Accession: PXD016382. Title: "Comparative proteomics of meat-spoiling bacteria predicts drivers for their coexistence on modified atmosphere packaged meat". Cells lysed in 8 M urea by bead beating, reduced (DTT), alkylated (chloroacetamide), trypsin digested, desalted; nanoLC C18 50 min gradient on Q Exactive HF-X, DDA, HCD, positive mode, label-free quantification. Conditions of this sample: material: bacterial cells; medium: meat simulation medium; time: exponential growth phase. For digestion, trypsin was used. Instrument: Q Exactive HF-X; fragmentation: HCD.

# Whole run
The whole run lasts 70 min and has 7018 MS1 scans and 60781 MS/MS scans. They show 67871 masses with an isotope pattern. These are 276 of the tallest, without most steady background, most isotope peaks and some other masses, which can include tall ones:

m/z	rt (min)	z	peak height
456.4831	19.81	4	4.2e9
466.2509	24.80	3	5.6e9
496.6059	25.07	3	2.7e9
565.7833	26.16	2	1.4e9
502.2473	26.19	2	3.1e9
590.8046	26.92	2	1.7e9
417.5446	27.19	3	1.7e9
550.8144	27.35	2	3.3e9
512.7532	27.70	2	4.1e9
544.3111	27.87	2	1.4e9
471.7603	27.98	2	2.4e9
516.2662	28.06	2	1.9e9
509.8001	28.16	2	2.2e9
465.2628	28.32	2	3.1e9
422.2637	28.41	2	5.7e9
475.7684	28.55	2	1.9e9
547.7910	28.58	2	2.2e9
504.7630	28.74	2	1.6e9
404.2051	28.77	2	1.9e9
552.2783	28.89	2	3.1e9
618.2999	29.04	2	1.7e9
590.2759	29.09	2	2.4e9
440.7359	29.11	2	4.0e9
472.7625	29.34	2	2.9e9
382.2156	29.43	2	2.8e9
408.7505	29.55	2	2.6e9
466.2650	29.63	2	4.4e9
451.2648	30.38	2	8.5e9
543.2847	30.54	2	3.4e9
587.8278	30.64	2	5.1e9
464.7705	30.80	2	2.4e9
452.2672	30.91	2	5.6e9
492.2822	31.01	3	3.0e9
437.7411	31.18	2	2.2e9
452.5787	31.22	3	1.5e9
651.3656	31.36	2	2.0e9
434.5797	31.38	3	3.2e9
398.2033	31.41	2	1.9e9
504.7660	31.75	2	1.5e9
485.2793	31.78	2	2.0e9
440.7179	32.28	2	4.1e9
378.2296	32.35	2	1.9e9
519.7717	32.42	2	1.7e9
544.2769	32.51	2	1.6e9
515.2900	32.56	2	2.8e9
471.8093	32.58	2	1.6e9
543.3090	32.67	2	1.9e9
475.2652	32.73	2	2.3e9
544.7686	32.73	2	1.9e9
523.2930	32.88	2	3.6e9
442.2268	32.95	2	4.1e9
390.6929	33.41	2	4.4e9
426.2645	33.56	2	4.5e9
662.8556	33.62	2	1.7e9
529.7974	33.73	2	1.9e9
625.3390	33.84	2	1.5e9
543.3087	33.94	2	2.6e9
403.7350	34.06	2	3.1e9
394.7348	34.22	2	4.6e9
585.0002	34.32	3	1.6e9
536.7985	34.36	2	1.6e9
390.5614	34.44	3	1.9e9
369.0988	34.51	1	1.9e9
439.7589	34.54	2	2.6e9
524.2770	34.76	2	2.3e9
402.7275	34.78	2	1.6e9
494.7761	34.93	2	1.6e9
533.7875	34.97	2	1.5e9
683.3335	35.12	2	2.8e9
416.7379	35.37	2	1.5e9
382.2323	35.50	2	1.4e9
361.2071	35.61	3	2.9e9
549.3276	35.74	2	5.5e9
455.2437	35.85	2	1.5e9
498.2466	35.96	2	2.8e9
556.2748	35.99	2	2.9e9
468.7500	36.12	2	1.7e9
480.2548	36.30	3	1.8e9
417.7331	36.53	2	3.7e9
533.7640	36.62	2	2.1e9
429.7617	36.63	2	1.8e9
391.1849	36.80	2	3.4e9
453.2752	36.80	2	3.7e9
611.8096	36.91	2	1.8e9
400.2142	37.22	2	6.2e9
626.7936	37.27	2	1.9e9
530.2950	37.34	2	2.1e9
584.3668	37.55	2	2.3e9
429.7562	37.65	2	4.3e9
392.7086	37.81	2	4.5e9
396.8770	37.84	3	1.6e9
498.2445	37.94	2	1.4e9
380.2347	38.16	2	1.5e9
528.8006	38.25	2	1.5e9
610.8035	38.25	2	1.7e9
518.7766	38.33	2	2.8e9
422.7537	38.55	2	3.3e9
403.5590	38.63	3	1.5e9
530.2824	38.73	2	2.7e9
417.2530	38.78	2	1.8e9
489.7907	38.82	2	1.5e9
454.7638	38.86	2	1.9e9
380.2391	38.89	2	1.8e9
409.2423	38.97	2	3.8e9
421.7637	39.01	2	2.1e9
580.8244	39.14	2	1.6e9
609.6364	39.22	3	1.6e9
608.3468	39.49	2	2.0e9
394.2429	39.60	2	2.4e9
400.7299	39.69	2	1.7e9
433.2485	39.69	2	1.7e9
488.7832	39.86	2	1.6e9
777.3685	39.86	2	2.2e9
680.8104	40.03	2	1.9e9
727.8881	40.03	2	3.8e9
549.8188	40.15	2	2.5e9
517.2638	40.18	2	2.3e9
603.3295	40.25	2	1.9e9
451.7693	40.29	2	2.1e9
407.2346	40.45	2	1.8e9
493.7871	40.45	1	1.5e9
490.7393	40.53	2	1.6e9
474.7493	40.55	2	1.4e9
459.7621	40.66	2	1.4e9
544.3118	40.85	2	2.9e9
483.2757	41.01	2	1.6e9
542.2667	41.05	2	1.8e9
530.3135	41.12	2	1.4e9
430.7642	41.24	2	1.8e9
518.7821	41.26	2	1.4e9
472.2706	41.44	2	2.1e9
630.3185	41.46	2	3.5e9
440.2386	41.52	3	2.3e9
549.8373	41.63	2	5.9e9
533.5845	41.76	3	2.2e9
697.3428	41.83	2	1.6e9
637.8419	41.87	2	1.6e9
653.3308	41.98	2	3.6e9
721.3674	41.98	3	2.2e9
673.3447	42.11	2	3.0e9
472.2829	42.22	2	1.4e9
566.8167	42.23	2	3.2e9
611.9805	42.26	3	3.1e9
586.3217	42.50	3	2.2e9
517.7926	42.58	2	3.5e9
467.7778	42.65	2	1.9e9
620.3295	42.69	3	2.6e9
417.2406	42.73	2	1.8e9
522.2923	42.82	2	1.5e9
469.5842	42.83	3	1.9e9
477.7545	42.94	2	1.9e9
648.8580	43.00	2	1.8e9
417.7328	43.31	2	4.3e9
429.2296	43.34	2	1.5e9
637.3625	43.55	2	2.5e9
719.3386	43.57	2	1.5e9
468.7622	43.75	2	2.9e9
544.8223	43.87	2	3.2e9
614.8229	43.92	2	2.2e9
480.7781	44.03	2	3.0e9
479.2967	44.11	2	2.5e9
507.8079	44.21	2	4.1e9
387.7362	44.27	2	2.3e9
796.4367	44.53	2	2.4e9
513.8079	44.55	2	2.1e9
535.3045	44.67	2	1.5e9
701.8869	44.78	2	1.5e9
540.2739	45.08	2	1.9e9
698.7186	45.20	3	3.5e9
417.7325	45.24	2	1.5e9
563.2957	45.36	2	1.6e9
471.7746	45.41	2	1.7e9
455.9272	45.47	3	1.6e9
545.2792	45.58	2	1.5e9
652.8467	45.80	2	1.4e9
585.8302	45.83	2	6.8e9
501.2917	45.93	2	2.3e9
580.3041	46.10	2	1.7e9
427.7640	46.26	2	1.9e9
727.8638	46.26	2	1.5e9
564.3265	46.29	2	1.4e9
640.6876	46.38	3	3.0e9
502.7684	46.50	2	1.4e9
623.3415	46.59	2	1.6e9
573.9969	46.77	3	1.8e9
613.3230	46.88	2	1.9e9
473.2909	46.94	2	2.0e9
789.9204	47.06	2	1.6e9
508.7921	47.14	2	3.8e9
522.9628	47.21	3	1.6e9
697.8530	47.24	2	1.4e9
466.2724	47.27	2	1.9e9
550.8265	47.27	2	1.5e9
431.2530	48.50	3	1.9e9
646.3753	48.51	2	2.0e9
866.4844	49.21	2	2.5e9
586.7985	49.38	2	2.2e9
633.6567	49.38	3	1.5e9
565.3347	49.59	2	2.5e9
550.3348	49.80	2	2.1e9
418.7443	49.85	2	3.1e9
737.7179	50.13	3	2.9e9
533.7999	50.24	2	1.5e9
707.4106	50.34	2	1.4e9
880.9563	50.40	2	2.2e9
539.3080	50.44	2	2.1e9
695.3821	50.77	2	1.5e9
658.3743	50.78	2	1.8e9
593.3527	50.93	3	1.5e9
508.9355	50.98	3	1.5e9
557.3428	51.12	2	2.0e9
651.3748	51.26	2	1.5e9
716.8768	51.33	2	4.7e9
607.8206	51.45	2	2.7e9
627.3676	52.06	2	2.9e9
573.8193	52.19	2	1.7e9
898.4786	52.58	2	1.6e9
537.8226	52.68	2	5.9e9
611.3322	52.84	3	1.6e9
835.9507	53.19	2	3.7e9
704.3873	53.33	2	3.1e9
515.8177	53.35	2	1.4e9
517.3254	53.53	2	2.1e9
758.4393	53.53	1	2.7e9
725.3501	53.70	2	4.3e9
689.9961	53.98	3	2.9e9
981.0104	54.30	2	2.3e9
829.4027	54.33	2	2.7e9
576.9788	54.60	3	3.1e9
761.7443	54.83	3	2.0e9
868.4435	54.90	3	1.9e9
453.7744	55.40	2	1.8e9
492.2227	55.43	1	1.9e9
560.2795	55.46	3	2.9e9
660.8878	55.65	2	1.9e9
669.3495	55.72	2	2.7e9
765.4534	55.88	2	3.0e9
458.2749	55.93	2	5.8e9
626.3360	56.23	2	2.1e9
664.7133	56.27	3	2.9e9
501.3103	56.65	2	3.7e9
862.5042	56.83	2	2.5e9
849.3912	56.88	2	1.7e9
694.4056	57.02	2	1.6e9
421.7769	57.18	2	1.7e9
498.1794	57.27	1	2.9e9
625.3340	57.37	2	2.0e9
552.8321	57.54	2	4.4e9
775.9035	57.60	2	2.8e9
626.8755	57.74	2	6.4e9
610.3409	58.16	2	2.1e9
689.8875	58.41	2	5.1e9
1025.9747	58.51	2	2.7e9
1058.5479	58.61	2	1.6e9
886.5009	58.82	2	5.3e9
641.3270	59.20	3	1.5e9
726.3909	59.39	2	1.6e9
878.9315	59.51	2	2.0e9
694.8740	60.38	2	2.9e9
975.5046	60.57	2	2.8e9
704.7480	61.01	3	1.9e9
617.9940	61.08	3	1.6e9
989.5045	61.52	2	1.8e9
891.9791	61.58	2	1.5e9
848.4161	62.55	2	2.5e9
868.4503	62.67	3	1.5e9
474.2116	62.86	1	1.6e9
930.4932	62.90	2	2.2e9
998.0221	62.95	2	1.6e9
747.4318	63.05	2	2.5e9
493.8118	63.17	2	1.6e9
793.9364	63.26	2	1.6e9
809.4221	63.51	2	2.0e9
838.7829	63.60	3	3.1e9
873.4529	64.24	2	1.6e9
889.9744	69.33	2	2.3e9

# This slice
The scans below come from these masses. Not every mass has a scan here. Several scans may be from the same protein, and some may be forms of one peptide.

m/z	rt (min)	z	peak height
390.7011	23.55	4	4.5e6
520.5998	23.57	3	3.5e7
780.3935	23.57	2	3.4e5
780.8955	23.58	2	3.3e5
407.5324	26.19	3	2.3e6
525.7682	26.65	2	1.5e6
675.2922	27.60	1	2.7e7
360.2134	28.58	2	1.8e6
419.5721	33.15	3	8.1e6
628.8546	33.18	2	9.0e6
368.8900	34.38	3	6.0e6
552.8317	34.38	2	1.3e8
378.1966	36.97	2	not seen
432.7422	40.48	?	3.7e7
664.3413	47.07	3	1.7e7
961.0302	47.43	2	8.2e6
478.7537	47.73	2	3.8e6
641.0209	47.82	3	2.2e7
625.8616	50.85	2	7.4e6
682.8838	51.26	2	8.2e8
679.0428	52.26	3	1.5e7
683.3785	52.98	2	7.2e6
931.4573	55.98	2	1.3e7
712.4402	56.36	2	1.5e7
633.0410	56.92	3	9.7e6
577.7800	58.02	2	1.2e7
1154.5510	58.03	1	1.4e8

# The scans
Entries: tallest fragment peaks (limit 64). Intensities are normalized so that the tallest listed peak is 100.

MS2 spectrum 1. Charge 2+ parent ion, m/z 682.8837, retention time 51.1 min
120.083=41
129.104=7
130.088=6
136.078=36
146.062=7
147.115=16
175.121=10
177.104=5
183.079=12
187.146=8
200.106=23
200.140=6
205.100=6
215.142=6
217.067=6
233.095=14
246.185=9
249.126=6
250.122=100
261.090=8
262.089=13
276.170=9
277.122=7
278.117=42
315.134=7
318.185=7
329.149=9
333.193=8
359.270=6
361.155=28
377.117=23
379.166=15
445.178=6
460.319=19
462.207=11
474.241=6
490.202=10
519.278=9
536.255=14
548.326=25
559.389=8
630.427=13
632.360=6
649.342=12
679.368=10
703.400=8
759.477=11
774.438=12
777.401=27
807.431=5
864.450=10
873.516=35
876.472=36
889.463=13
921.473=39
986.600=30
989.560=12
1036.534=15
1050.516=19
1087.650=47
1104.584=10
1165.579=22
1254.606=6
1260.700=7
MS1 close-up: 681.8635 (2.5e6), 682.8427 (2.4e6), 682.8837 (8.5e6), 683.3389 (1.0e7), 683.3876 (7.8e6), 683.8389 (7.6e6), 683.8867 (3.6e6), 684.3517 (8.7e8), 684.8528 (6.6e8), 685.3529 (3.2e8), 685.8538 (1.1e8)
Peak annotations: y1 +K at 147.115 | y2 +V at 246.185 | y3 +L at 359.270 | y4 +T at 460.319 | y5 +V at 559.389 | y6 +A at 630.427 | y7 +E at 759.477 | y8 +N at 873.516 | y9 +L at 986.600 | y10 +T at 1087.650 | b2 +NY at 278.117 | b3 +T at 379.166 | y1-H2O at 129.104 | y1-NH3 at 130.088 | b2-NH3 at 261.090 | b3-H2O at 361.155 | b4-H2O at 474.241 | a2 at 250.122 | TL-CO internal at 187.146 | TL internal at 215.142 | NEA internal at 315.134 | Imm-Y at 136.078
Candidate peptides:
1. NYTLNEAVTLVK (0.99)

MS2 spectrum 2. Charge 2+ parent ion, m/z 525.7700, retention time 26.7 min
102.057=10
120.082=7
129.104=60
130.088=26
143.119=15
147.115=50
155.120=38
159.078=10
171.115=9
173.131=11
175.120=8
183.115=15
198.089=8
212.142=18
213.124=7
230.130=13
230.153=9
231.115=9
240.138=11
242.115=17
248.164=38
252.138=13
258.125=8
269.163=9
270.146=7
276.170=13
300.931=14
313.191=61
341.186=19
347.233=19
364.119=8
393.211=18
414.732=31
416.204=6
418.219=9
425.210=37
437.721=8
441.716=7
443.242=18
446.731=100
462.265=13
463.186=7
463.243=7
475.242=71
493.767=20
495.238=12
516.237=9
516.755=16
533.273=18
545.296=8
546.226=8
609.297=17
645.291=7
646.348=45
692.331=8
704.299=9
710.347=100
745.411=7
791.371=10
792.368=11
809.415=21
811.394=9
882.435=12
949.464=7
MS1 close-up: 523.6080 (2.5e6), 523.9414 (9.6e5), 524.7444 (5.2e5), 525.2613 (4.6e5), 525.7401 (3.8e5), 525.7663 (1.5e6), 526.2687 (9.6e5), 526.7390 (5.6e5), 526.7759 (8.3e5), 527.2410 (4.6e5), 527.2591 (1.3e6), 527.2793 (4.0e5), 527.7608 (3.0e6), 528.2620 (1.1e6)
Peak annotations: y1 +K at 147.115 | y2 +T at 248.164 | y3 +V at 347.233 | y4 +D at 462.265 | y5 +M[Oxidation] at 609.297 | y6 +T at 710.347 | y7 +V at 809.415 | y8++ +T[Dehydrated] at 446.731 | y9++ +G at 475.242 | b2 +TG at 159.078 | b3 +T[Dehydrated] at 242.115 | b4 +V at 341.186 | b7 +TM[Oxidation]D at 704.299 | y1-H2O at 129.104 | y1-NH3 at 130.088 | y2-H2O at 230.153 | y5-CH4SO at 545.296 | y6-CH4SO at 646.348 | y6-H2O at 692.331 | y8-CH4SO++ at 414.732 | y8-H2O++ at 437.721 | y9-CH4SO++ at 443.242 | a4 at 313.191 | precursor-CH4SO++ at 493.767 | T[Dehydrated]V-CO internal at 155.120 | T[Dehydrated]V internal at 183.115 | GT[Dehydrated]V internal at 240.138 | TM[Oxidation]D internal at 364.119
Candidate peptides:
1. TGT[Dehydrated]VTM[Oxidation]DVTK (0.85)

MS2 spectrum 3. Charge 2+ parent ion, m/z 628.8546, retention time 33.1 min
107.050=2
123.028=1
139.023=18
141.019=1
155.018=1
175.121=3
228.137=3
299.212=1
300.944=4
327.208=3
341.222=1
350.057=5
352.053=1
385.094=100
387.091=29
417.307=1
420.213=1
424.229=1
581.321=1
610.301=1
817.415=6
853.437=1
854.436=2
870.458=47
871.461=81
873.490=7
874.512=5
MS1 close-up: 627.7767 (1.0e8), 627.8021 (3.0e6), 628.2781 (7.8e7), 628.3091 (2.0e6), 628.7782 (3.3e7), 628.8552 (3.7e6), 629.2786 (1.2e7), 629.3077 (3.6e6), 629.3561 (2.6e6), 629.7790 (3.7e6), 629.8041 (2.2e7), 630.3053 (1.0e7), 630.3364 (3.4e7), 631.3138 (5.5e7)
Peak annotations: no ion series assigned
Candidate peptides: no confident match

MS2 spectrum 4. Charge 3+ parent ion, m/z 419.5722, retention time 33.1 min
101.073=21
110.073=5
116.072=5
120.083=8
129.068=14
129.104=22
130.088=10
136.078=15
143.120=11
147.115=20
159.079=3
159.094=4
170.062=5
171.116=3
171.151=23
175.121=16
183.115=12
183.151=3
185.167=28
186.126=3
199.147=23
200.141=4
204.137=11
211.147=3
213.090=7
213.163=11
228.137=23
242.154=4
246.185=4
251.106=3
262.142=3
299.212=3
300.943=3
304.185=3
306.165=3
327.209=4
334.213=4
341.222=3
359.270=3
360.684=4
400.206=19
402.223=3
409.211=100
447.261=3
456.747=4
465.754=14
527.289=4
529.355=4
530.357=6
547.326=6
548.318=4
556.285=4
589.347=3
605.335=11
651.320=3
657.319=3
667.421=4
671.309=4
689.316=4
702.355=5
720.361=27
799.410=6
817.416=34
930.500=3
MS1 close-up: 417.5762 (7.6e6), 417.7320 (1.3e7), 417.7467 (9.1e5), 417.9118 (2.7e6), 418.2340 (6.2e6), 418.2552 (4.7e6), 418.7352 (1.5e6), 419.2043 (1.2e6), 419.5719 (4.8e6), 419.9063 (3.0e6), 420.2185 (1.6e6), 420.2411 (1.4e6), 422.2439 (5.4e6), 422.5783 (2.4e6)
Peak annotations: y1 +K at 147.115 | y2 +D at 262.142 | y4 +GK at 447.261 | y6 +GT at 605.335 | y7 +N[Deamidated] at 720.361 | y7++ at 360.684 | y8 +P at 817.416 | y8++ at 409.211 | y9 +L at 930.500 | y9++ at 465.754 | b2 +GA at 129.068 | b3 +V at 228.137 | b4 +V at 327.209 | y1-H2O at 129.104 | y1-NH3 at 130.088 | y7-H2O at 702.355 | y8-H2O at 799.410 | y8-H2O++ at 400.206 | y9-H2O++ at 456.747 | a2 at 101.073 | a3 at 200.141 | a4 at 299.212 | AV-CO internal at 143.120 | GT internal at 159.079 | AV internal at 171.116 | VV-CO internal at 171.151 | LP-CO internal at 183.151 | VL-CO internal at 185.167 | GK internal at 186.126 | VV internal at 199.147 | LP internal at 211.147 | PN[Deamidated] internal at 213.090 | VL internal at 213.163
Candidate peptides:
1. GAVVLPN[Deamidated]GTGKDK (0.99)

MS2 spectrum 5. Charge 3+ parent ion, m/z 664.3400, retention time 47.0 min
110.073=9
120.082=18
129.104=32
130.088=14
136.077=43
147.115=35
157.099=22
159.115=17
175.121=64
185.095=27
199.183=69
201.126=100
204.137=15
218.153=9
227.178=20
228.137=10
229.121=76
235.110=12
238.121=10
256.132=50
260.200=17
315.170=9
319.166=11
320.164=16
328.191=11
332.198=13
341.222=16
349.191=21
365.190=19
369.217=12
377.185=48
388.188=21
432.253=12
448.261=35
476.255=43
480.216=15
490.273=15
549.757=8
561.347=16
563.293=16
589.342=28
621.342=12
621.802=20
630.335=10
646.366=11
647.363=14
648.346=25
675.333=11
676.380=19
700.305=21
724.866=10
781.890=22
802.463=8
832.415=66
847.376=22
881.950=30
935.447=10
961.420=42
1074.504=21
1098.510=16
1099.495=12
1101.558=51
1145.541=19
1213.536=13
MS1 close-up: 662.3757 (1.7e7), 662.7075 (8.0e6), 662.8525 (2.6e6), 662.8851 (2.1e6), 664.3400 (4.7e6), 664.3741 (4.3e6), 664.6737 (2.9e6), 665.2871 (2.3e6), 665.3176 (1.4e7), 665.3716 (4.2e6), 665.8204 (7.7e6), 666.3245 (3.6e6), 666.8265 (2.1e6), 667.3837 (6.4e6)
Peak annotations: y1 +K at 147.115 | y2 +A at 218.153 | y3 +N at 332.198 | y11++ at 675.333 | y12++ +V at 724.866 | y13++ +N at 781.890 | y14++ +T at 832.415 | y15++ +V at 881.950 | b2 +DL at 229.121 | b3 +V at 328.191 | y1-H2O at 129.104 | y1-NH3 at 130.088 | y3-NH3 at 315.170 | a2 at 201.126 | Imm-F at 120.082
Candidate peptides:
1. DLVTNVDRDNEQFLNAK (0.99)
Likely also present: SPALNFGYNSMK/2 at m/z 664.83, with b2 at 185.095 | b3 at 256.132 | y3 at 365.190 | b4 at 369.217 | b6 at 630.335

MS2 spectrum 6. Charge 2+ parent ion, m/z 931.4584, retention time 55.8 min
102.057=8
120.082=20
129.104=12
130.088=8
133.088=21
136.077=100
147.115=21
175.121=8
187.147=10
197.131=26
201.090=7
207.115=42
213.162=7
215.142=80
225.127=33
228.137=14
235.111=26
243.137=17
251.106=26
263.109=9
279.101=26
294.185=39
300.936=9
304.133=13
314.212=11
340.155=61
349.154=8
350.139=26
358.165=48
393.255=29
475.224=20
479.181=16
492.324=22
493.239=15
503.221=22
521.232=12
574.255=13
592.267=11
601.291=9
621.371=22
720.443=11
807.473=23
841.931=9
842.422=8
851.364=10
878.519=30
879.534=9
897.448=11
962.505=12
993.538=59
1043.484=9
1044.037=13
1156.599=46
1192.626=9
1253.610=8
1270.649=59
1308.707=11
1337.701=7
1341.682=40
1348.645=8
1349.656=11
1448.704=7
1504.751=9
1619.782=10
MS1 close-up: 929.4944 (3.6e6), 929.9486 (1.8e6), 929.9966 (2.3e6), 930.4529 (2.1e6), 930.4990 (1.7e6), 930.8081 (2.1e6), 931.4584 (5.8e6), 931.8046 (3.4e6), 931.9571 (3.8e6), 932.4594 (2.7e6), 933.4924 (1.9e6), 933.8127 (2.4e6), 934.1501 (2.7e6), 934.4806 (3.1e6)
Peak annotations: y1 +K at 147.115 | y2 +F at 294.185 | y3 +V at 393.255 | y4 +V at 492.324 | y5 +E at 621.371 | y6 +V at 720.443 | y7 +S at 807.473 | y9 +DA at 993.538 | y10 +Y at 1156.599 | y11 +N at 1270.649 | y12 +A at 1341.682 | y13 +Y at 1504.751 | y14 +D at 1619.782 | b2 +EI at 243.137 | b3 +D at 358.165 | b4 +Y at 521.232 | b5 +A at 592.267 | y1-H2O at 129.104 | y1-NH3 at 130.088 | y11-NH3 at 1253.610 | b2-H2O at 225.127 | b3-H2O at 340.155 | b4-H2O at 503.221 | b5-H2O at 574.255 | b7-H2O at 851.364 | a1 at 102.057 | a2 at 215.142 | a4 at 493.239 | YA-CO internal at 207.115 | YA internal at 235.111 | DY-CO internal at 251.106 | DY internal at 279.101 | YAN internal at 349.154 | DYA internal at 350.139 | Imm-F at 120.082 | Imm-Y at 136.077
Candidate peptides:
1. EIDYANYDASVEVVFK (0.99)

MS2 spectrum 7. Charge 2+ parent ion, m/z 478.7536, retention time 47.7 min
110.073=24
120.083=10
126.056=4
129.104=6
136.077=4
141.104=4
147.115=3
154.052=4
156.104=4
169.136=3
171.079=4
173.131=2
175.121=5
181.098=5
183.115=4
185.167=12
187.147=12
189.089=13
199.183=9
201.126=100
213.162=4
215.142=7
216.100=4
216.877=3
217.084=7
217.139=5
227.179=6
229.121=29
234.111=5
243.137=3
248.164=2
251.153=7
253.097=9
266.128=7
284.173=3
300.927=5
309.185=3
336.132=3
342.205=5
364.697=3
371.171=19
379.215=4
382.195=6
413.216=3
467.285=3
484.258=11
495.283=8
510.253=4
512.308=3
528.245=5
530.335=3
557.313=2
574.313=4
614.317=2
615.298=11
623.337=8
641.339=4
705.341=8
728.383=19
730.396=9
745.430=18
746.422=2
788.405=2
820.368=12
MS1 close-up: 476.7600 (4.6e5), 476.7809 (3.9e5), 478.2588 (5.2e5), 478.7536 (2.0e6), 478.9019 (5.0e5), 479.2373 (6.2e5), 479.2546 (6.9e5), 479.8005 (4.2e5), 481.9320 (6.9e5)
Peak annotations: y2 +QS at 234.111 | y3 +H at 371.171 | y4 +L at 484.258 | y5 +M at 615.298 | y6 +L at 728.383 | y6++ at 364.697 | b2 +DI at 229.121 | b3 +L at 342.205 | y2-H2O at 216.100 | y2-NH3 at 217.084 | a2 at 201.126 | IL-CO internal at 199.183 | IL internal at 227.179 | LH internal at 251.153 | HQ internal at 266.128 | LHQ internal at 379.215 | MLH internal at 382.195 | LMLH internal at 495.283 | MLHQ internal at 510.253 | Imm-H at 110.073
Candidate peptides:
1. DILMLHQS (0.98)

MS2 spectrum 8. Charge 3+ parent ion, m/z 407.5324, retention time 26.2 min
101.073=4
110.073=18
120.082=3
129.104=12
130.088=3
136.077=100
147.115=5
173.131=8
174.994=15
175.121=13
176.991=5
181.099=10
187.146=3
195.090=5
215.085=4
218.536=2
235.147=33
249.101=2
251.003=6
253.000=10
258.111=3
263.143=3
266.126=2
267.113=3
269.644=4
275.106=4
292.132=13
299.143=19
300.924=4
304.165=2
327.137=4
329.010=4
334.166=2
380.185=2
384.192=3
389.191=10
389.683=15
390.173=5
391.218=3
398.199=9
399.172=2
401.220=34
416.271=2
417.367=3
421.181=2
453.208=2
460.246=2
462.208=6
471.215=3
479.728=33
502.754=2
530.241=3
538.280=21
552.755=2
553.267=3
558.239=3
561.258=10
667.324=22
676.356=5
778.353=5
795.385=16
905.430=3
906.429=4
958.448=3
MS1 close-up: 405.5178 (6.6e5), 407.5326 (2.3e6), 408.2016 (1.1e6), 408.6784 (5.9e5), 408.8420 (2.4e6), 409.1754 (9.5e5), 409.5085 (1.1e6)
Peak annotations: y1 +R at 175.121 | y2 +E at 304.165 | y3 +P at 401.220 | y4 +H at 538.280 | y4++ at 269.644 | y5 +E at 667.324 | y5++ at 334.166 | y6 +Q at 795.385 | y6++ at 398.199 | y7 +Y at 958.448 | y7++ at 479.728 | y8++ +Y at 561.258 | b2 +VY at 263.143 | y3-NH3 at 384.192 | y6-NH3 at 778.353 | y6-H2O++ at 389.191 | y6-NH3++ at 389.683 | y7-NH3++ at 471.215 | a2 at 235.147 | EH-H2O internal at 249.101 | QE internal at 258.111 | EH internal at 267.113 | YQ internal at 292.132 | YY-CO internal at 299.143 | YY internal at 327.137 | YQEH internal at 558.239 | Imm-Q at 101.073 | Imm-H at 110.073 | Imm-Y at 136.077
Candidate peptides:
1. VYYQEHPER (0.99)

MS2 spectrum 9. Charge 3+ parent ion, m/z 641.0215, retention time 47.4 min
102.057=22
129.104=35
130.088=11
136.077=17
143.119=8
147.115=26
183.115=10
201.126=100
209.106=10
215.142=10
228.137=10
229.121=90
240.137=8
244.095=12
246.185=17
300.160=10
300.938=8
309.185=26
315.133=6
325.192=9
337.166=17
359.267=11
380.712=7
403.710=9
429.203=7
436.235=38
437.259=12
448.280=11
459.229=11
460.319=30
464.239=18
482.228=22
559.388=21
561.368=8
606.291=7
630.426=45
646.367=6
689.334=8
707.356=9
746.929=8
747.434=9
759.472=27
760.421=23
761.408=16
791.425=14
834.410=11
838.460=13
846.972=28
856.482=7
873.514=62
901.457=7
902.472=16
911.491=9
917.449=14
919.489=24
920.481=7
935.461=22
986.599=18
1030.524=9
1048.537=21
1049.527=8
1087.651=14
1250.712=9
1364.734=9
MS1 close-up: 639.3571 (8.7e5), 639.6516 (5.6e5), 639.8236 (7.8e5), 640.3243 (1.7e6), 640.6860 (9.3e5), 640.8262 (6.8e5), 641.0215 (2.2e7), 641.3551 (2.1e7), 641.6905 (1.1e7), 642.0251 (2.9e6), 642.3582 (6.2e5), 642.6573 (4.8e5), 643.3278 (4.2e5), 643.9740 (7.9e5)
Against scan 1, this peptide measures about 556.29 Da heavier. Recurring here: scan 1's y3, y4, y5, y6, y7, y8, y9 and y10. Moved by the same mass: that scan's b2 to 834.410 (b7 here), b3 to 935.461 (b8 here).
Peak annotations: y1 +K at 147.115 | y2 +V at 246.185 | y3 +L at 359.267 | y4 +T at 460.319 | y5 +V at 559.388 | y6 +A at 630.426 | y7 +E at 759.472 | y8 +N at 873.514 | y8++ at 437.259 | y9 +L at 986.599 | y10 +T at 1087.651 | y11 +Y at 1250.712 | y13++ +KN at 746.929 | y15++ +AE at 846.972 | y16++ +E at 911.491 | b2 +VE at 229.121 | b3 +A at 300.160 | b4 +E at 429.203 | b7 +KNY at 834.410 | b8 +T at 935.461 | b9 +L at 1048.537 | y1-H2O at 129.104 | y1-NH3 at 130.088 | y8-NH3 at 856.482 | y15-NH3++ at 838.460 | b8-H2O at 917.449 | b8-H2O++ at 459.229 | b9-H2O at 1030.524 | a2 at 201.126 | TL internal at 215.142 | LN internal at 228.137 | NE internal at 244.095 | NEA internal at 315.133 | Imm-E at 102.057 | Imm-Y at 136.077 | y13++ isotope at 747.434
Candidate peptides:
1. VEAEKNYTLNEAVTLVK (0.99)

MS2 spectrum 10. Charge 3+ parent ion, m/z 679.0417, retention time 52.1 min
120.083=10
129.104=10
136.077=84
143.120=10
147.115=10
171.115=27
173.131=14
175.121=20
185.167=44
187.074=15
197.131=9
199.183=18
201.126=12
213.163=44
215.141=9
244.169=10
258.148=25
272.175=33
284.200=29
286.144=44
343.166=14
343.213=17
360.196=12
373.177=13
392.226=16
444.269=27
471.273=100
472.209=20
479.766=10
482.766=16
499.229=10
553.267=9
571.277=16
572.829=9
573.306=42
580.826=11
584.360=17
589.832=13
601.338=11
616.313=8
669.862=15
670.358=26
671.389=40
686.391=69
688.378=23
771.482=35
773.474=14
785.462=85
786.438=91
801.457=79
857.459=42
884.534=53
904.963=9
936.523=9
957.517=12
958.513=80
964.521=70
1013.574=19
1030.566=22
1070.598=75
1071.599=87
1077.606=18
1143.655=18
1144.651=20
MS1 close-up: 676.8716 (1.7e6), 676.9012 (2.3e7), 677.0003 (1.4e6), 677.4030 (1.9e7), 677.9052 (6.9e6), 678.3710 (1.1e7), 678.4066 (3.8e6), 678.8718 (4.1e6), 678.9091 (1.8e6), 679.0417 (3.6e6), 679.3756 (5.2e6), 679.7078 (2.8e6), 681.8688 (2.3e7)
Peak annotations: y1 +R at 175.121 | y4 +PQA at 471.273 | y5 +L at 584.360 | y6 +S at 671.389 | y8 +AD at 857.459 | y9 +T at 958.513 | y10 +L at 1071.599 | b5 at 601.338 | b7 +SL at 801.457 | b8 +Y at 964.521 | b8++ at 482.766 | b9 +L at 1077.606 | b10++ +T at 589.832 | b6-H2O at 670.358 | b7-H2O++ at 392.226 | b10-H2O++ at 580.826 | a8 at 936.523 | Imm-Y at 136.077
Candidate peptides:
1. RETTISLYLTADSLPQAR (0.99)

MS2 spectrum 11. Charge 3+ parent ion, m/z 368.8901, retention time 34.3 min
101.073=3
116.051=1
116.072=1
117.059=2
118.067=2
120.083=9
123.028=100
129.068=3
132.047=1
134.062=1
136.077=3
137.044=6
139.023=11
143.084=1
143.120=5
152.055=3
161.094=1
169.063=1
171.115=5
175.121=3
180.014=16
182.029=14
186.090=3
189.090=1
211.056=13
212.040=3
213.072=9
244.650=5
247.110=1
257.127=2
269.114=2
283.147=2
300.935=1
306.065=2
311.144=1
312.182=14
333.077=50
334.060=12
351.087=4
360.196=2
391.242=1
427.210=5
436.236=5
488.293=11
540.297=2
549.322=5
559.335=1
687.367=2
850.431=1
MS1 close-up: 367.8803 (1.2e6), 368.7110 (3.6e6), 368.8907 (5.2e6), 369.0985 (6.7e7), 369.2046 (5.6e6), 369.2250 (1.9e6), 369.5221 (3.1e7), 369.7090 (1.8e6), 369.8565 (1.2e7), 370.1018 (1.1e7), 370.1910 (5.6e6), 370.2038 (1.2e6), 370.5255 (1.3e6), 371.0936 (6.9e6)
Peak annotations: Imm-F at 120.083
Candidate peptides:
1. KVIVFAQGDK (0.60)

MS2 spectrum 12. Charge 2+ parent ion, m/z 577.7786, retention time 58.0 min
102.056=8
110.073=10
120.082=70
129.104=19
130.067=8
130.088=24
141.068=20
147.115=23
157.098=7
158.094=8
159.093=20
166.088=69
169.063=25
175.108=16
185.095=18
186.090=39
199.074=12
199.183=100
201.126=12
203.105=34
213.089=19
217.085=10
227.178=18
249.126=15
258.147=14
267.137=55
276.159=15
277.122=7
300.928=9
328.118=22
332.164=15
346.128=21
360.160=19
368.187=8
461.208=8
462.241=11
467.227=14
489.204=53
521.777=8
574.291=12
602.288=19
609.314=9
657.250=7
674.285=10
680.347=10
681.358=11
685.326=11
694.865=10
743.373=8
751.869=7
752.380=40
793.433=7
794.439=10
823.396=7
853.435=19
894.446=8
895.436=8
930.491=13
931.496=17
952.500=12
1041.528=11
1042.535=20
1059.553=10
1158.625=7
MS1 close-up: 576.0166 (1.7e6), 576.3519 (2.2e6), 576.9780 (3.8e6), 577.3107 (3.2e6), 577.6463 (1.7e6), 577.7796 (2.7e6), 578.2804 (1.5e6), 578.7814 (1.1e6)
Peak annotations: y1 +F at 166.088 | y2 +T at 267.137 | y3 +T at 368.187 | b2 +AN at 186.090 | b6 at 674.285 | y2-H2O at 249.126 | b2-NH3 at 169.063 | a2 at 158.094 | PDF internal at 360.160 | PDFE internal at 489.204 | PDFEI internal at 602.288 | Imm-E at 102.056 | Imm-F at 120.082
Candidate peptides:
1. ANPDFEITTF (0.99)
Likely also present: LIDTEVQHLAFWEK/3 at m/z 576.98, with y1 at 147.115 | b2 at 227.178 | y2 at 276.159 | y3 at 462.241 | y4 at 609.314 | y5 at 680.347 | y6 at 793.433 | y7 at 930.491

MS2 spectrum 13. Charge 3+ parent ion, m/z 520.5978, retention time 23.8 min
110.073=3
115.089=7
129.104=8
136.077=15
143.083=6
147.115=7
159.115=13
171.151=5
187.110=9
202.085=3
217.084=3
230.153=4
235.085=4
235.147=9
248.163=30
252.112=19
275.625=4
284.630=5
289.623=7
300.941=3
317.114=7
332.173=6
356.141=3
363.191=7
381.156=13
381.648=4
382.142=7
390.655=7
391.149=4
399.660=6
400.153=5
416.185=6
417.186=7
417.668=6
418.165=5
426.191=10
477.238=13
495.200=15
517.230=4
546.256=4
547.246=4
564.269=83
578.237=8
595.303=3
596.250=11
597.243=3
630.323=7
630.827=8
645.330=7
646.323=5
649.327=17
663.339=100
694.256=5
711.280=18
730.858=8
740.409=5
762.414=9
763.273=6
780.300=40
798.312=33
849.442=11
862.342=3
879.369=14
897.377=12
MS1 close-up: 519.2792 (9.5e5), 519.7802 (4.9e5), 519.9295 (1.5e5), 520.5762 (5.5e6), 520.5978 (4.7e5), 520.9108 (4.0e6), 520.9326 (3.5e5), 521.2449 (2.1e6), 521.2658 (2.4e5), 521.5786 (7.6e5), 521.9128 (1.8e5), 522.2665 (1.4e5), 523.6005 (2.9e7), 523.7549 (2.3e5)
Compared with scan 8, the neutral mass is about 339.20 Da heavier. Shifted by that mass, divided by the ion's charge: that scan's y3 to 740.409 (y6 here), y7++ to 649.327 (y10++ here), y8++ to 730.858 (y11++ here).
Peak annotations: y1 +K at 147.115 | y6 at 740.409 | y10++ at 649.327 | y11++ +Y at 730.858 | y1-H2O at 129.104 | a2 at 235.147 | Imm-H at 110.073 | Imm-Y at 136.077
Candidate peptides:
1. VYYQEHPERNPK (0.90)

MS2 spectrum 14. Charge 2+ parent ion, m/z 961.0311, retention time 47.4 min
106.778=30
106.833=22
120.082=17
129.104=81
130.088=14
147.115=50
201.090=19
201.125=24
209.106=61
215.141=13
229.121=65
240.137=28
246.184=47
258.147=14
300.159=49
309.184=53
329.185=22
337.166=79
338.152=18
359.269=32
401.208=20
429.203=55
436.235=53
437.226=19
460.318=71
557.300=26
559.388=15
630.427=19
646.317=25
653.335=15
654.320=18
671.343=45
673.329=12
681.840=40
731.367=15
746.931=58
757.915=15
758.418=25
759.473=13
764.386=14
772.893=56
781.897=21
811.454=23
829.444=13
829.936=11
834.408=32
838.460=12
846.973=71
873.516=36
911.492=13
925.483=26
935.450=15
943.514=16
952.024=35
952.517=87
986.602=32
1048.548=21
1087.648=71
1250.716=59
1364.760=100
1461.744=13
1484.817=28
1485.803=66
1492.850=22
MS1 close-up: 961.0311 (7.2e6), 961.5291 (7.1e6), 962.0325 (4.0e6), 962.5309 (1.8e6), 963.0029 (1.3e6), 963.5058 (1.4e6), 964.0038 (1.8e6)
Same neutral mass as scan 9, at another charge and at about the same time. Shared peaks include scan 9's y7, y8, y9, y10, y11, y13++, y15++ and y16++.
Peak annotations: y1 +K at 147.115 | y2 +V at 246.184 | y3 +L at 359.269 | y4 +T at 460.318 | y5 +V at 559.388 | y6 +A at 630.427 | y7 +E at 759.473 | y8 +N at 873.516 | y9 +L at 986.602 | y10 +T at 1087.648 | y11 +Y at 1250.716 | y12 +N at 1364.760 | y13 +K at 1492.850 | y13++ at 746.931 | y14++ +E at 811.454 | y15++ +A at 846.973 | y16++ +E at 911.492 | b2 +VE at 229.121 | b3 +A at 300.159 | b4 +E at 429.203 | b5 +K at 557.300 | b6 +N at 671.343 | b7 +Y at 834.408 | b8 +T at 935.450 | b9 +L at 1048.548 | b11++ +NE at 646.317 | b12++ +A at 681.840 | b13 +V at 1461.744 | b13++ at 731.367 | b14++ +T at 781.897 | y1-H2O at 129.104 | y1-NH3 at 130.088 | y15-NH3++ at 838.460 | b6-H2O at 653.335 | b6-NH3 at 654.320 | b12-NH3++ at 673.329 | b14-H2O++ at 772.893 | a2 at 201.125 | a4 at 401.208 | precursor-H2O++ at 952.024 | precursor-NH3++ at 952.517 | EA internal at 201.090 | TL internal at 215.141 | EK-H2O internal at 240.137 | EK internal at 258.147 | AEK internal at 329.185
Candidate peptides:
1. VEAEKNYTLNEAVTLVK (0.99)

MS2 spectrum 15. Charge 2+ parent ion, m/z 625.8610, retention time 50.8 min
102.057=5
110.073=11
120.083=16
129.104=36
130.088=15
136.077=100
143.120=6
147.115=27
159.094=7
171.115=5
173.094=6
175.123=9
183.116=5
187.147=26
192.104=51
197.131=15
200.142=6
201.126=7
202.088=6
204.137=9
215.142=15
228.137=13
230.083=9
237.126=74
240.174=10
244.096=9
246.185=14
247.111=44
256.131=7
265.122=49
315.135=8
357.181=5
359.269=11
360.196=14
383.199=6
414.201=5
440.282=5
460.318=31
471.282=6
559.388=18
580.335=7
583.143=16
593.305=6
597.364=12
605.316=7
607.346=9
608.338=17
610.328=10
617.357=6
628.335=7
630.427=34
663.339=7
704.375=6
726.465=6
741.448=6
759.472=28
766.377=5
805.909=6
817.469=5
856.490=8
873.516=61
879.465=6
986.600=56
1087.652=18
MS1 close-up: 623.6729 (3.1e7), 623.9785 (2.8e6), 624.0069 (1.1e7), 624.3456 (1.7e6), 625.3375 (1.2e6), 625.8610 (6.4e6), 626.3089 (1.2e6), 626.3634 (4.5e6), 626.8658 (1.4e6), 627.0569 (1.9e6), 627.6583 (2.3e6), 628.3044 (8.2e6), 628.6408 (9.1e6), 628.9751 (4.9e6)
Relative to scan 1, the neutral mass is about 114.05 Da lighter. The peaks in common include that scan's y3, y4, y5, y6, y7, y8, y9 and y10. Shifted by that mass: scan 1's b3 to 265.122 (b2 here).
Peak annotations: y1 +K at 147.115 | y2 +V at 246.185 | y3 +L at 359.269 | y4 +T at 460.318 | y5 +V at 559.388 | y6 +A at 630.427 | y7 +E at 759.472 | y8 +N at 873.516 | y9 +L at 986.600 | y10 +T at 1087.652 | b2 +YT at 265.122 | y1-H2O at 129.104 | y1-NH3 at 130.088 | y8-NH3 at 856.490 | b2-H2O at 247.111 | b3-H2O at 360.196 | a2 at 237.126 | AV-CO internal at 143.120 | AV internal at 171.115 | VT-H2O internal at 183.116 | TL-CO internal at 187.147 | TL-H2O internal at 197.131 | LN-CO internal at 200.142 | VT internal at 201.126 | TL internal at 215.142 | LN internal at 228.137 | NE internal at 244.096 | NEA internal at 315.135 | LNE internal at 357.181 | NEAV internal at 414.201 | Imm-E at 102.057 | Imm-Y at 136.077
Candidate peptides:
1. YTLNEAVTLVK (0.99)

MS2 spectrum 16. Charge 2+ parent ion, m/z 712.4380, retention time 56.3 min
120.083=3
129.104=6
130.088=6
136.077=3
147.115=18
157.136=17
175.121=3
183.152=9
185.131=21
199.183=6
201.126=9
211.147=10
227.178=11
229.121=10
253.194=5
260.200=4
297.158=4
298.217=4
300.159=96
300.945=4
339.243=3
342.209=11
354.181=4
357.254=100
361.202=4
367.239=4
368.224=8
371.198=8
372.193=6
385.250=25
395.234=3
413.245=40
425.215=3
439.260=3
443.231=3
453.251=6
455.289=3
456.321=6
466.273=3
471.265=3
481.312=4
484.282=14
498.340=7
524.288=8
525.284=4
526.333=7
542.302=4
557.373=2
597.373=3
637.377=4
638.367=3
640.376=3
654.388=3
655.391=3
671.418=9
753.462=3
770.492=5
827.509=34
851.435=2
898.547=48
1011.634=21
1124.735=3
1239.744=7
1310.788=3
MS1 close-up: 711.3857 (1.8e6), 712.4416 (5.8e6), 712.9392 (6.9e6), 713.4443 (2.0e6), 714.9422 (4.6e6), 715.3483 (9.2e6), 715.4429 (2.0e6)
Peak annotations: y1 +K at 147.115 | y2 +I at 260.200 | y3 +P at 357.254 | y4 +V at 456.321 | y5 +T at 557.373 | y6 +N at 671.418 | y7 +V at 770.492 | y8 +G at 827.509 | y9 +A at 898.547 | y10 +L at 1011.634 | y12 +DL at 1239.744 | y13 +A at 1310.788 | b2 +IA at 185.131 | b3 +D at 300.159 | b4 +L at 413.245 | b5 +L at 526.333 | b6 +A at 597.373 | b7 +G at 654.388 | b8 +V at 753.462 | y1-H2O at 129.104 | y1-NH3 at 130.088 | y3-H2O at 339.243 | b4-H2O at 395.234 | a2 at 157.136 | a4 at 385.250 | PI-CO internal at 183.152 | LL-CO internal at 199.183 | TV internal at 201.126 | PI internal at 211.147 | LL internal at 227.178 | DL internal at 229.121 | LLA internal at 298.217 | DLL internal at 342.209 | GVNT internal at 372.193
Candidate peptides:
1. IADLLAGVNTVPIK (0.99)

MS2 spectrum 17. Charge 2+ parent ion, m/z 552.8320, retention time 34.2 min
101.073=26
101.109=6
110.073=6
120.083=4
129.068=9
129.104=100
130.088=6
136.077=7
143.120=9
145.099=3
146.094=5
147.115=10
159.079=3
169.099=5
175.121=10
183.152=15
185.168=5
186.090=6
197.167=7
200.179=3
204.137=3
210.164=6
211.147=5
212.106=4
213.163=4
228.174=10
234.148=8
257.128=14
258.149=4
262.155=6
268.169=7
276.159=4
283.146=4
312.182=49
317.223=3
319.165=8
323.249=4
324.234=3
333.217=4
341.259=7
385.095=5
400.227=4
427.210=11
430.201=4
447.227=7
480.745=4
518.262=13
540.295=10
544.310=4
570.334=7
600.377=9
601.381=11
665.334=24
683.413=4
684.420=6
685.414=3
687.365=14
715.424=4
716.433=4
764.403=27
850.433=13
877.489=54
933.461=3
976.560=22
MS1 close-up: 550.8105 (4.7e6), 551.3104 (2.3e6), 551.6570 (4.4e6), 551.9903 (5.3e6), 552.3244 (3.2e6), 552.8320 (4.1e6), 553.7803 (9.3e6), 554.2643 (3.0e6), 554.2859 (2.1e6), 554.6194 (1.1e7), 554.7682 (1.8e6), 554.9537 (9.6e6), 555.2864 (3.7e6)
Peak annotations: y1 +K at 147.115 | y3 +GD at 319.165 | y4 +Q at 447.227 | y5 +A at 518.262 | y6 +F at 665.334 | y7 +V at 764.403 | y8 +I at 877.489 | y9 +V at 976.560 | b2 +KV at 228.174 | b3 +I at 341.259 | y1-H2O at 129.104 | y1-NH3 at 130.088 | y4-NH3 at 430.201 | b2-H2O at 210.164 | b2-NH3 at 211.147 | b3-H2O at 323.249 | b3-NH3 at 324.234 | a1 at 101.109 | a2 at 200.179 | AQG internal at 257.128 | Imm-Q at 101.073 | Imm-F at 120.083
Candidate peptides:
1. KVIVFAQGDK (0.99)
Likely also present: VGDKVAIQQNPAVVSK/3 at m/z 551.66, with y2 at 234.148 | y3 at 333.217 | b4 at 400.227 | b6 at 570.334 | y6 at 600.377 | b7 at 683.413

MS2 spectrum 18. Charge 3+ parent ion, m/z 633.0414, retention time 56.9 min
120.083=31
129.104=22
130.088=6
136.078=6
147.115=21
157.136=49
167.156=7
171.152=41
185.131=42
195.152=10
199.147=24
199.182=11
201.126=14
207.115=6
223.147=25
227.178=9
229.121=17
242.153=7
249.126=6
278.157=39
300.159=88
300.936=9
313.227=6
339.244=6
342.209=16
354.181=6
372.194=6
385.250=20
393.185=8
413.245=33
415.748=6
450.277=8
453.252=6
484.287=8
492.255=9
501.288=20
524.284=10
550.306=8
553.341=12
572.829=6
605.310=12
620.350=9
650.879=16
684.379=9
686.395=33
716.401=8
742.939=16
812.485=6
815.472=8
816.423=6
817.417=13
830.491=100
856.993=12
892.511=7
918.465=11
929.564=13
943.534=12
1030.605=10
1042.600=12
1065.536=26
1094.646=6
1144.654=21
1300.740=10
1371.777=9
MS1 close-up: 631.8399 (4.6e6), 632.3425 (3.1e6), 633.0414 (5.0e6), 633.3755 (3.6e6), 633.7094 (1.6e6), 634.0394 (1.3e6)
Relative to scan 16, the neutral mass is about 473.24 Da heavier. Recurring here: that scan's b2, b3, b4 and y1. Moved by the same mass: that scan's y3 to 830.491 (y7 here), y4 to 929.564 (y8 here), y5 to 1030.605 (y9 here), y6 to 1144.654 (y10 here), y8 to 1300.740 (y12 here).
Peak annotations: y1 +K at 147.115 | y2 +M at 278.157 | y3 +D at 393.185 | y4 +V at 492.255 | y5 +K at 620.350 | y7 +PI at 830.491 | y7++ at 415.748 | y8 +V at 929.564 | y9 +T at 1030.605 | y10 +N at 1144.654 | y10++ at 572.829 | y12 +GV at 1300.740 | y12++ at 650.879 | y13 +A at 1371.777 | y13++ at 686.395 | y14++ +L at 742.939 | y16++ +DL at 856.993 | y17++ +A at 892.511 | b2 +IA at 185.131 | b3 +D at 300.159 | b4 +L at 413.245 | y1-H2O at 129.104 | y1-NH3 at 130.088 | y7-H2O at 812.485 | a2 at 157.136 | a4 at 385.250 | LL-CO internal at 199.182 | TV internal at 201.126 | LL internal at 227.178 | DL internal at 229.121 | LAG internal at 242.153 | PIK internal at 339.244 | DLL internal at 342.209 | GVNT internal at 372.194 | PIKVD internal at 553.341 | PIKVDM internal at 684.379
Candidate peptides:
1. IADLLAGVNTVPIKVDMK (0.99)

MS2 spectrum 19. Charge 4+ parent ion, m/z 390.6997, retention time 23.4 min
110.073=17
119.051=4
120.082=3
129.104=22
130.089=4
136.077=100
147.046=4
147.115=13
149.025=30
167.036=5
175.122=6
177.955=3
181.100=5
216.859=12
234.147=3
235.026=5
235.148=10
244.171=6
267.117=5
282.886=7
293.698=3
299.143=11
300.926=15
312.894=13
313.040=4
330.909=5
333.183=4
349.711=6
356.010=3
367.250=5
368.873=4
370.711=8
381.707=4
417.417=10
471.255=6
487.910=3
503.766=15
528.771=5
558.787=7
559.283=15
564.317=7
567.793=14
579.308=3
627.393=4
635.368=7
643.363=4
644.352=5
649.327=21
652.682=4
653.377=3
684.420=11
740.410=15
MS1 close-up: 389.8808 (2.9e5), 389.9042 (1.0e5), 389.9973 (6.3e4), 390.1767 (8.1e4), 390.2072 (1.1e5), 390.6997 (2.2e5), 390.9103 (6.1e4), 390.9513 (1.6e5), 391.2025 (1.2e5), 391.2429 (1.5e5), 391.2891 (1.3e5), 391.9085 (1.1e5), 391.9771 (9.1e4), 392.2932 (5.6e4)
The same neutral mass as scan 13, in a different charge state and at about the same time. Shared peaks include scan 13's y1, y6 and y10++.
Peak annotations: y1 +K at 147.115 | y2 +P at 244.171 | y5 +ERN at 643.363 | y6 +P at 740.410 | y6++ at 370.711 | y8++ +EH at 503.766 | y9++ +Q at 567.793 | y10++ +Y at 649.327 | y1-H2O at 129.104 | y1-NH3 at 130.089 | y9-H2O++ at 558.787 | y9-NH3++ at 559.283 | a2 at 235.148 | Imm-H at 110.073 | Imm-Y at 136.077
Candidate peptides:
1. VYYQEHPERNPK (0.99)

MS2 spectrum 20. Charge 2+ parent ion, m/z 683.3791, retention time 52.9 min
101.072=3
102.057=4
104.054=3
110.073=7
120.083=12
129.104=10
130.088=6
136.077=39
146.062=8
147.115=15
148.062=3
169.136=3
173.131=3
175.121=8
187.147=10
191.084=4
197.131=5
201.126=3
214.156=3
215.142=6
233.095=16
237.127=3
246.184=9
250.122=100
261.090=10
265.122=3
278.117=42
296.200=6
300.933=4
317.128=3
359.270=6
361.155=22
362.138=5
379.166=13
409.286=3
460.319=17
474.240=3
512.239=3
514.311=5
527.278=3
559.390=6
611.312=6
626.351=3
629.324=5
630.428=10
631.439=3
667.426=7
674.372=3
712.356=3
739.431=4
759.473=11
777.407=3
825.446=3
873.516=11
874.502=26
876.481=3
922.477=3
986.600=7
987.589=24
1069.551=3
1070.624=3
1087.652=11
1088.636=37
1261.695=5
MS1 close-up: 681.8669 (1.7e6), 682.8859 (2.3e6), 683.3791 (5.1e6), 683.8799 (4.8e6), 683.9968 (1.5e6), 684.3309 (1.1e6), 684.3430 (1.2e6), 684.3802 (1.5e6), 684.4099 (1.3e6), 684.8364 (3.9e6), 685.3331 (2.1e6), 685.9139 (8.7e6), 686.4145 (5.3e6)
Relative to scan 1, the neutral mass is about 0.99 Da heavier. Recurring here: that scan's b3, y1, y2, y3, y4, y5, y6 and y7. Shifted by that mass: scan 1's y8 to 874.502, y9 to 987.589, y10 to 1088.636.
Peak annotations: y1 +K at 147.115 | y2 +V at 246.184 | y3 +L at 359.270 | y4 +T at 460.319 | y5 +V at 559.390 | y6 +A at 630.428 | y7 +E at 759.473 | y8 +N[Deamidated] at 874.502 | y9 +L at 987.589 | y10 +T at 1088.636 | y11++ +Y at 626.351 | b2 +NY at 278.117 | b3 +T at 379.166 | y1-H2O at 129.104 | y1-NH3 at 130.088 | y10-H2O at 1070.624 | b2-NH3 at 261.090 | b3-H2O at 361.155 | b3-NH3 at 362.138 | b4-H2O at 474.240 | a2 at 250.122 | precursor-H2O++ at 674.372 | VT-CO internal at 173.131 | TL-CO internal at 187.147 | TL-H2O internal at 197.131 | VT internal at 201.126 | TL internal at 215.142 | YT-CO internal at 237.127 | YT internal at 265.122 | Imm-E at 102.057 | Imm-Y at 136.077
Candidate peptides:
1. NYTLN[Deamidated]EAVTLVK (0.99)

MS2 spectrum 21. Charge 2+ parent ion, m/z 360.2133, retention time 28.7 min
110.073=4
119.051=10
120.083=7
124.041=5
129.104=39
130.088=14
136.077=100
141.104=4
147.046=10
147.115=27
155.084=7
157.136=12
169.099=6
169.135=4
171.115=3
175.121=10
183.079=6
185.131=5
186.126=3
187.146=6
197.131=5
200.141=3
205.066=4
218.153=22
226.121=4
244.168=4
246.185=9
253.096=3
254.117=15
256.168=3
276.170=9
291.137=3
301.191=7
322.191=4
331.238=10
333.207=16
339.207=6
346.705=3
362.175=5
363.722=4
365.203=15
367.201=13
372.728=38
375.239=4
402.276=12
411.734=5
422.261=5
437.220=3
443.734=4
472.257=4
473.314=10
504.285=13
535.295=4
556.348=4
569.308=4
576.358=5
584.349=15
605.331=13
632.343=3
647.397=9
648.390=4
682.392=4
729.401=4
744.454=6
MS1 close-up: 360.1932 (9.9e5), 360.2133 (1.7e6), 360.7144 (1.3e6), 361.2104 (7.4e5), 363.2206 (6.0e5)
Peak annotations: y1 +K at 147.115 | y2 +A at 218.153 | y3 +L at 331.238 | y4 +A at 402.276 | y5 +A at 473.314 | y6 +T[Dehydrated] at 556.348 | y1-H2O at 129.104 | y1-NH3 at 130.088 | y2-H2O at 200.141 | T[Dehydrated]AA internal at 226.121 | AAL internal at 256.168 | T[Dehydrated]AAL internal at 339.207 | Imm-Y at 136.077
Candidate peptides:
1. YT[Dehydrated]AALAK (0.90)

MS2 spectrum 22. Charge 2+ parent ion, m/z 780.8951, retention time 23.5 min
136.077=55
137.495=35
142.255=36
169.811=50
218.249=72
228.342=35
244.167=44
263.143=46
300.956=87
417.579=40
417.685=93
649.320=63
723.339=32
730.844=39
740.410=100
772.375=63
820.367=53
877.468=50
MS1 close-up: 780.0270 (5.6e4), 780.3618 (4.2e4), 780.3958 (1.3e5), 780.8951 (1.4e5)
Peak annotations: y2 +PK at 244.167 | y6 at 740.410 | y7 +H at 877.468 | y10++ +YQE at 649.320 | y11++ +Y at 730.844 | b2 +VY at 263.143 | b6 at 820.367 | Imm-Y at 136.077
Candidate peptides:
1. VYYQEHPERNPK at M+1 (0.90)

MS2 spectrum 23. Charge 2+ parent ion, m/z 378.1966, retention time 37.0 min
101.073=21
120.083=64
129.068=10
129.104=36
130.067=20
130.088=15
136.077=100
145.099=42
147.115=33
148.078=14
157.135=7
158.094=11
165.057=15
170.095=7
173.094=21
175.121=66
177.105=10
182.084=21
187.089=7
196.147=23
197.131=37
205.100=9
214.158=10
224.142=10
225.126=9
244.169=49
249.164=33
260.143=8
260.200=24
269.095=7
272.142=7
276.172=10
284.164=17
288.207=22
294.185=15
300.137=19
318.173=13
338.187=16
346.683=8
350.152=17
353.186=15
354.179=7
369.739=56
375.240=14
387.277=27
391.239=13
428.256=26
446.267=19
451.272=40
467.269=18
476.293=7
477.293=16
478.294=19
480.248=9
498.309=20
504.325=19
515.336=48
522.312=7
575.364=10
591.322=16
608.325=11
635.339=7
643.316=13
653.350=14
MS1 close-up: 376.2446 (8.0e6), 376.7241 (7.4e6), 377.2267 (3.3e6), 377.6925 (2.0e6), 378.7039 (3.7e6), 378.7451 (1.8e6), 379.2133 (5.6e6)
Peak annotations: no ion series assigned
Candidate peptides: no reliable match

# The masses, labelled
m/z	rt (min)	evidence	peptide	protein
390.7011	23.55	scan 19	VYYQEHPERNPK	rpoY
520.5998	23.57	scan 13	VYYQEHPERNPK	rpoY
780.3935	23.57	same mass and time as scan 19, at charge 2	VYYQEHPERNPK	rpoY
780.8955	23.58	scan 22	VYYQEHPERNPK at M+1	rpoY
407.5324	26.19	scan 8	VYYQEHPER	rpoY
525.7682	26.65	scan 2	TGT[Dehydrated]VTM[Oxidation]DVTK	rplA
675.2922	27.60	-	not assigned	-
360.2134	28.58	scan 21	YT[Dehydrated]AALAK	rplA
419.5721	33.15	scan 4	GAVVLPN[Deamidated]GTGKDK	rplA
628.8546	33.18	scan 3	not assigned	-
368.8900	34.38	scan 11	KVIVFAQGDK (uncertain)	rplA, if the peptide is right
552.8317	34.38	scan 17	KVIVFAQGDK	rplA
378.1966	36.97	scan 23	not assigned	-
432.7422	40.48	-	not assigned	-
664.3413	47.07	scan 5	DLVTNVDRDNEQFLNAK	Inositol monophosphatase family protein (A0AB35FXH3)
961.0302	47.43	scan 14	VEAEKNYTLNEAVTLVK	rplA
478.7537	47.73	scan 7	DILMLHQS	Inositol monophosphatase family protein (A0AB35FXH3)
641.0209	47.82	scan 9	VEAEKNYTLNEAVTLVK	rplA
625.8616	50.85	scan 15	YTLNEAVTLVK	rplA
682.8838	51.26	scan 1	NYTLNEAVTLVK	rplA
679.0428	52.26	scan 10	RETTISLYLTADSLPQAR	rpoY
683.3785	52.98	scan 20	NYTLN[Deamidated]EAVTLVK	rplA
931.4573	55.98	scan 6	EIDYANYDASVEVVFK	rplA
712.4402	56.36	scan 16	IADLLAGVNTVPIK	amaP
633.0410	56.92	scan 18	IADLLAGVNTVPIKVDMK	amaP
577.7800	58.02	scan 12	ANPDFEITTF	rpoY
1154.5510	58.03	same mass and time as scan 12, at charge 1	ANPDFEITTF	rpoY

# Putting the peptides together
- Scans 1, 2, 4, 6, 9, 14, 15, 17, 20 and 21: 8 peptides of Large ribosomal subunit protein uL1 (rplA, A0AB35G256). These scans cover residues 9-48, 62-84 and 143-152 of its 230 residues. Scan 11 may belong here too.
- Scans 5 and 7: 2 peptides of Inositol monophosphatase family protein (KII88_00820, A0AB35FXH3). These scans cover residues 44-60 and 254-261 of its 261 residues.
- Scans 8, 10, 12, 13, 19 and 22: 4 peptides of DNA-directed RNA polymerase subunit epsilon (rpoY, A0AB35G1S2). These scans cover residues 5-34 and 61-70 of its 70 residues.
- Scans 16 and 18: 2 peptides of Alkaline shock response membrane anchor protein AmaP (amaP, A0AB35FZQ9). These scans cover residues 152-169 of its 184 residues.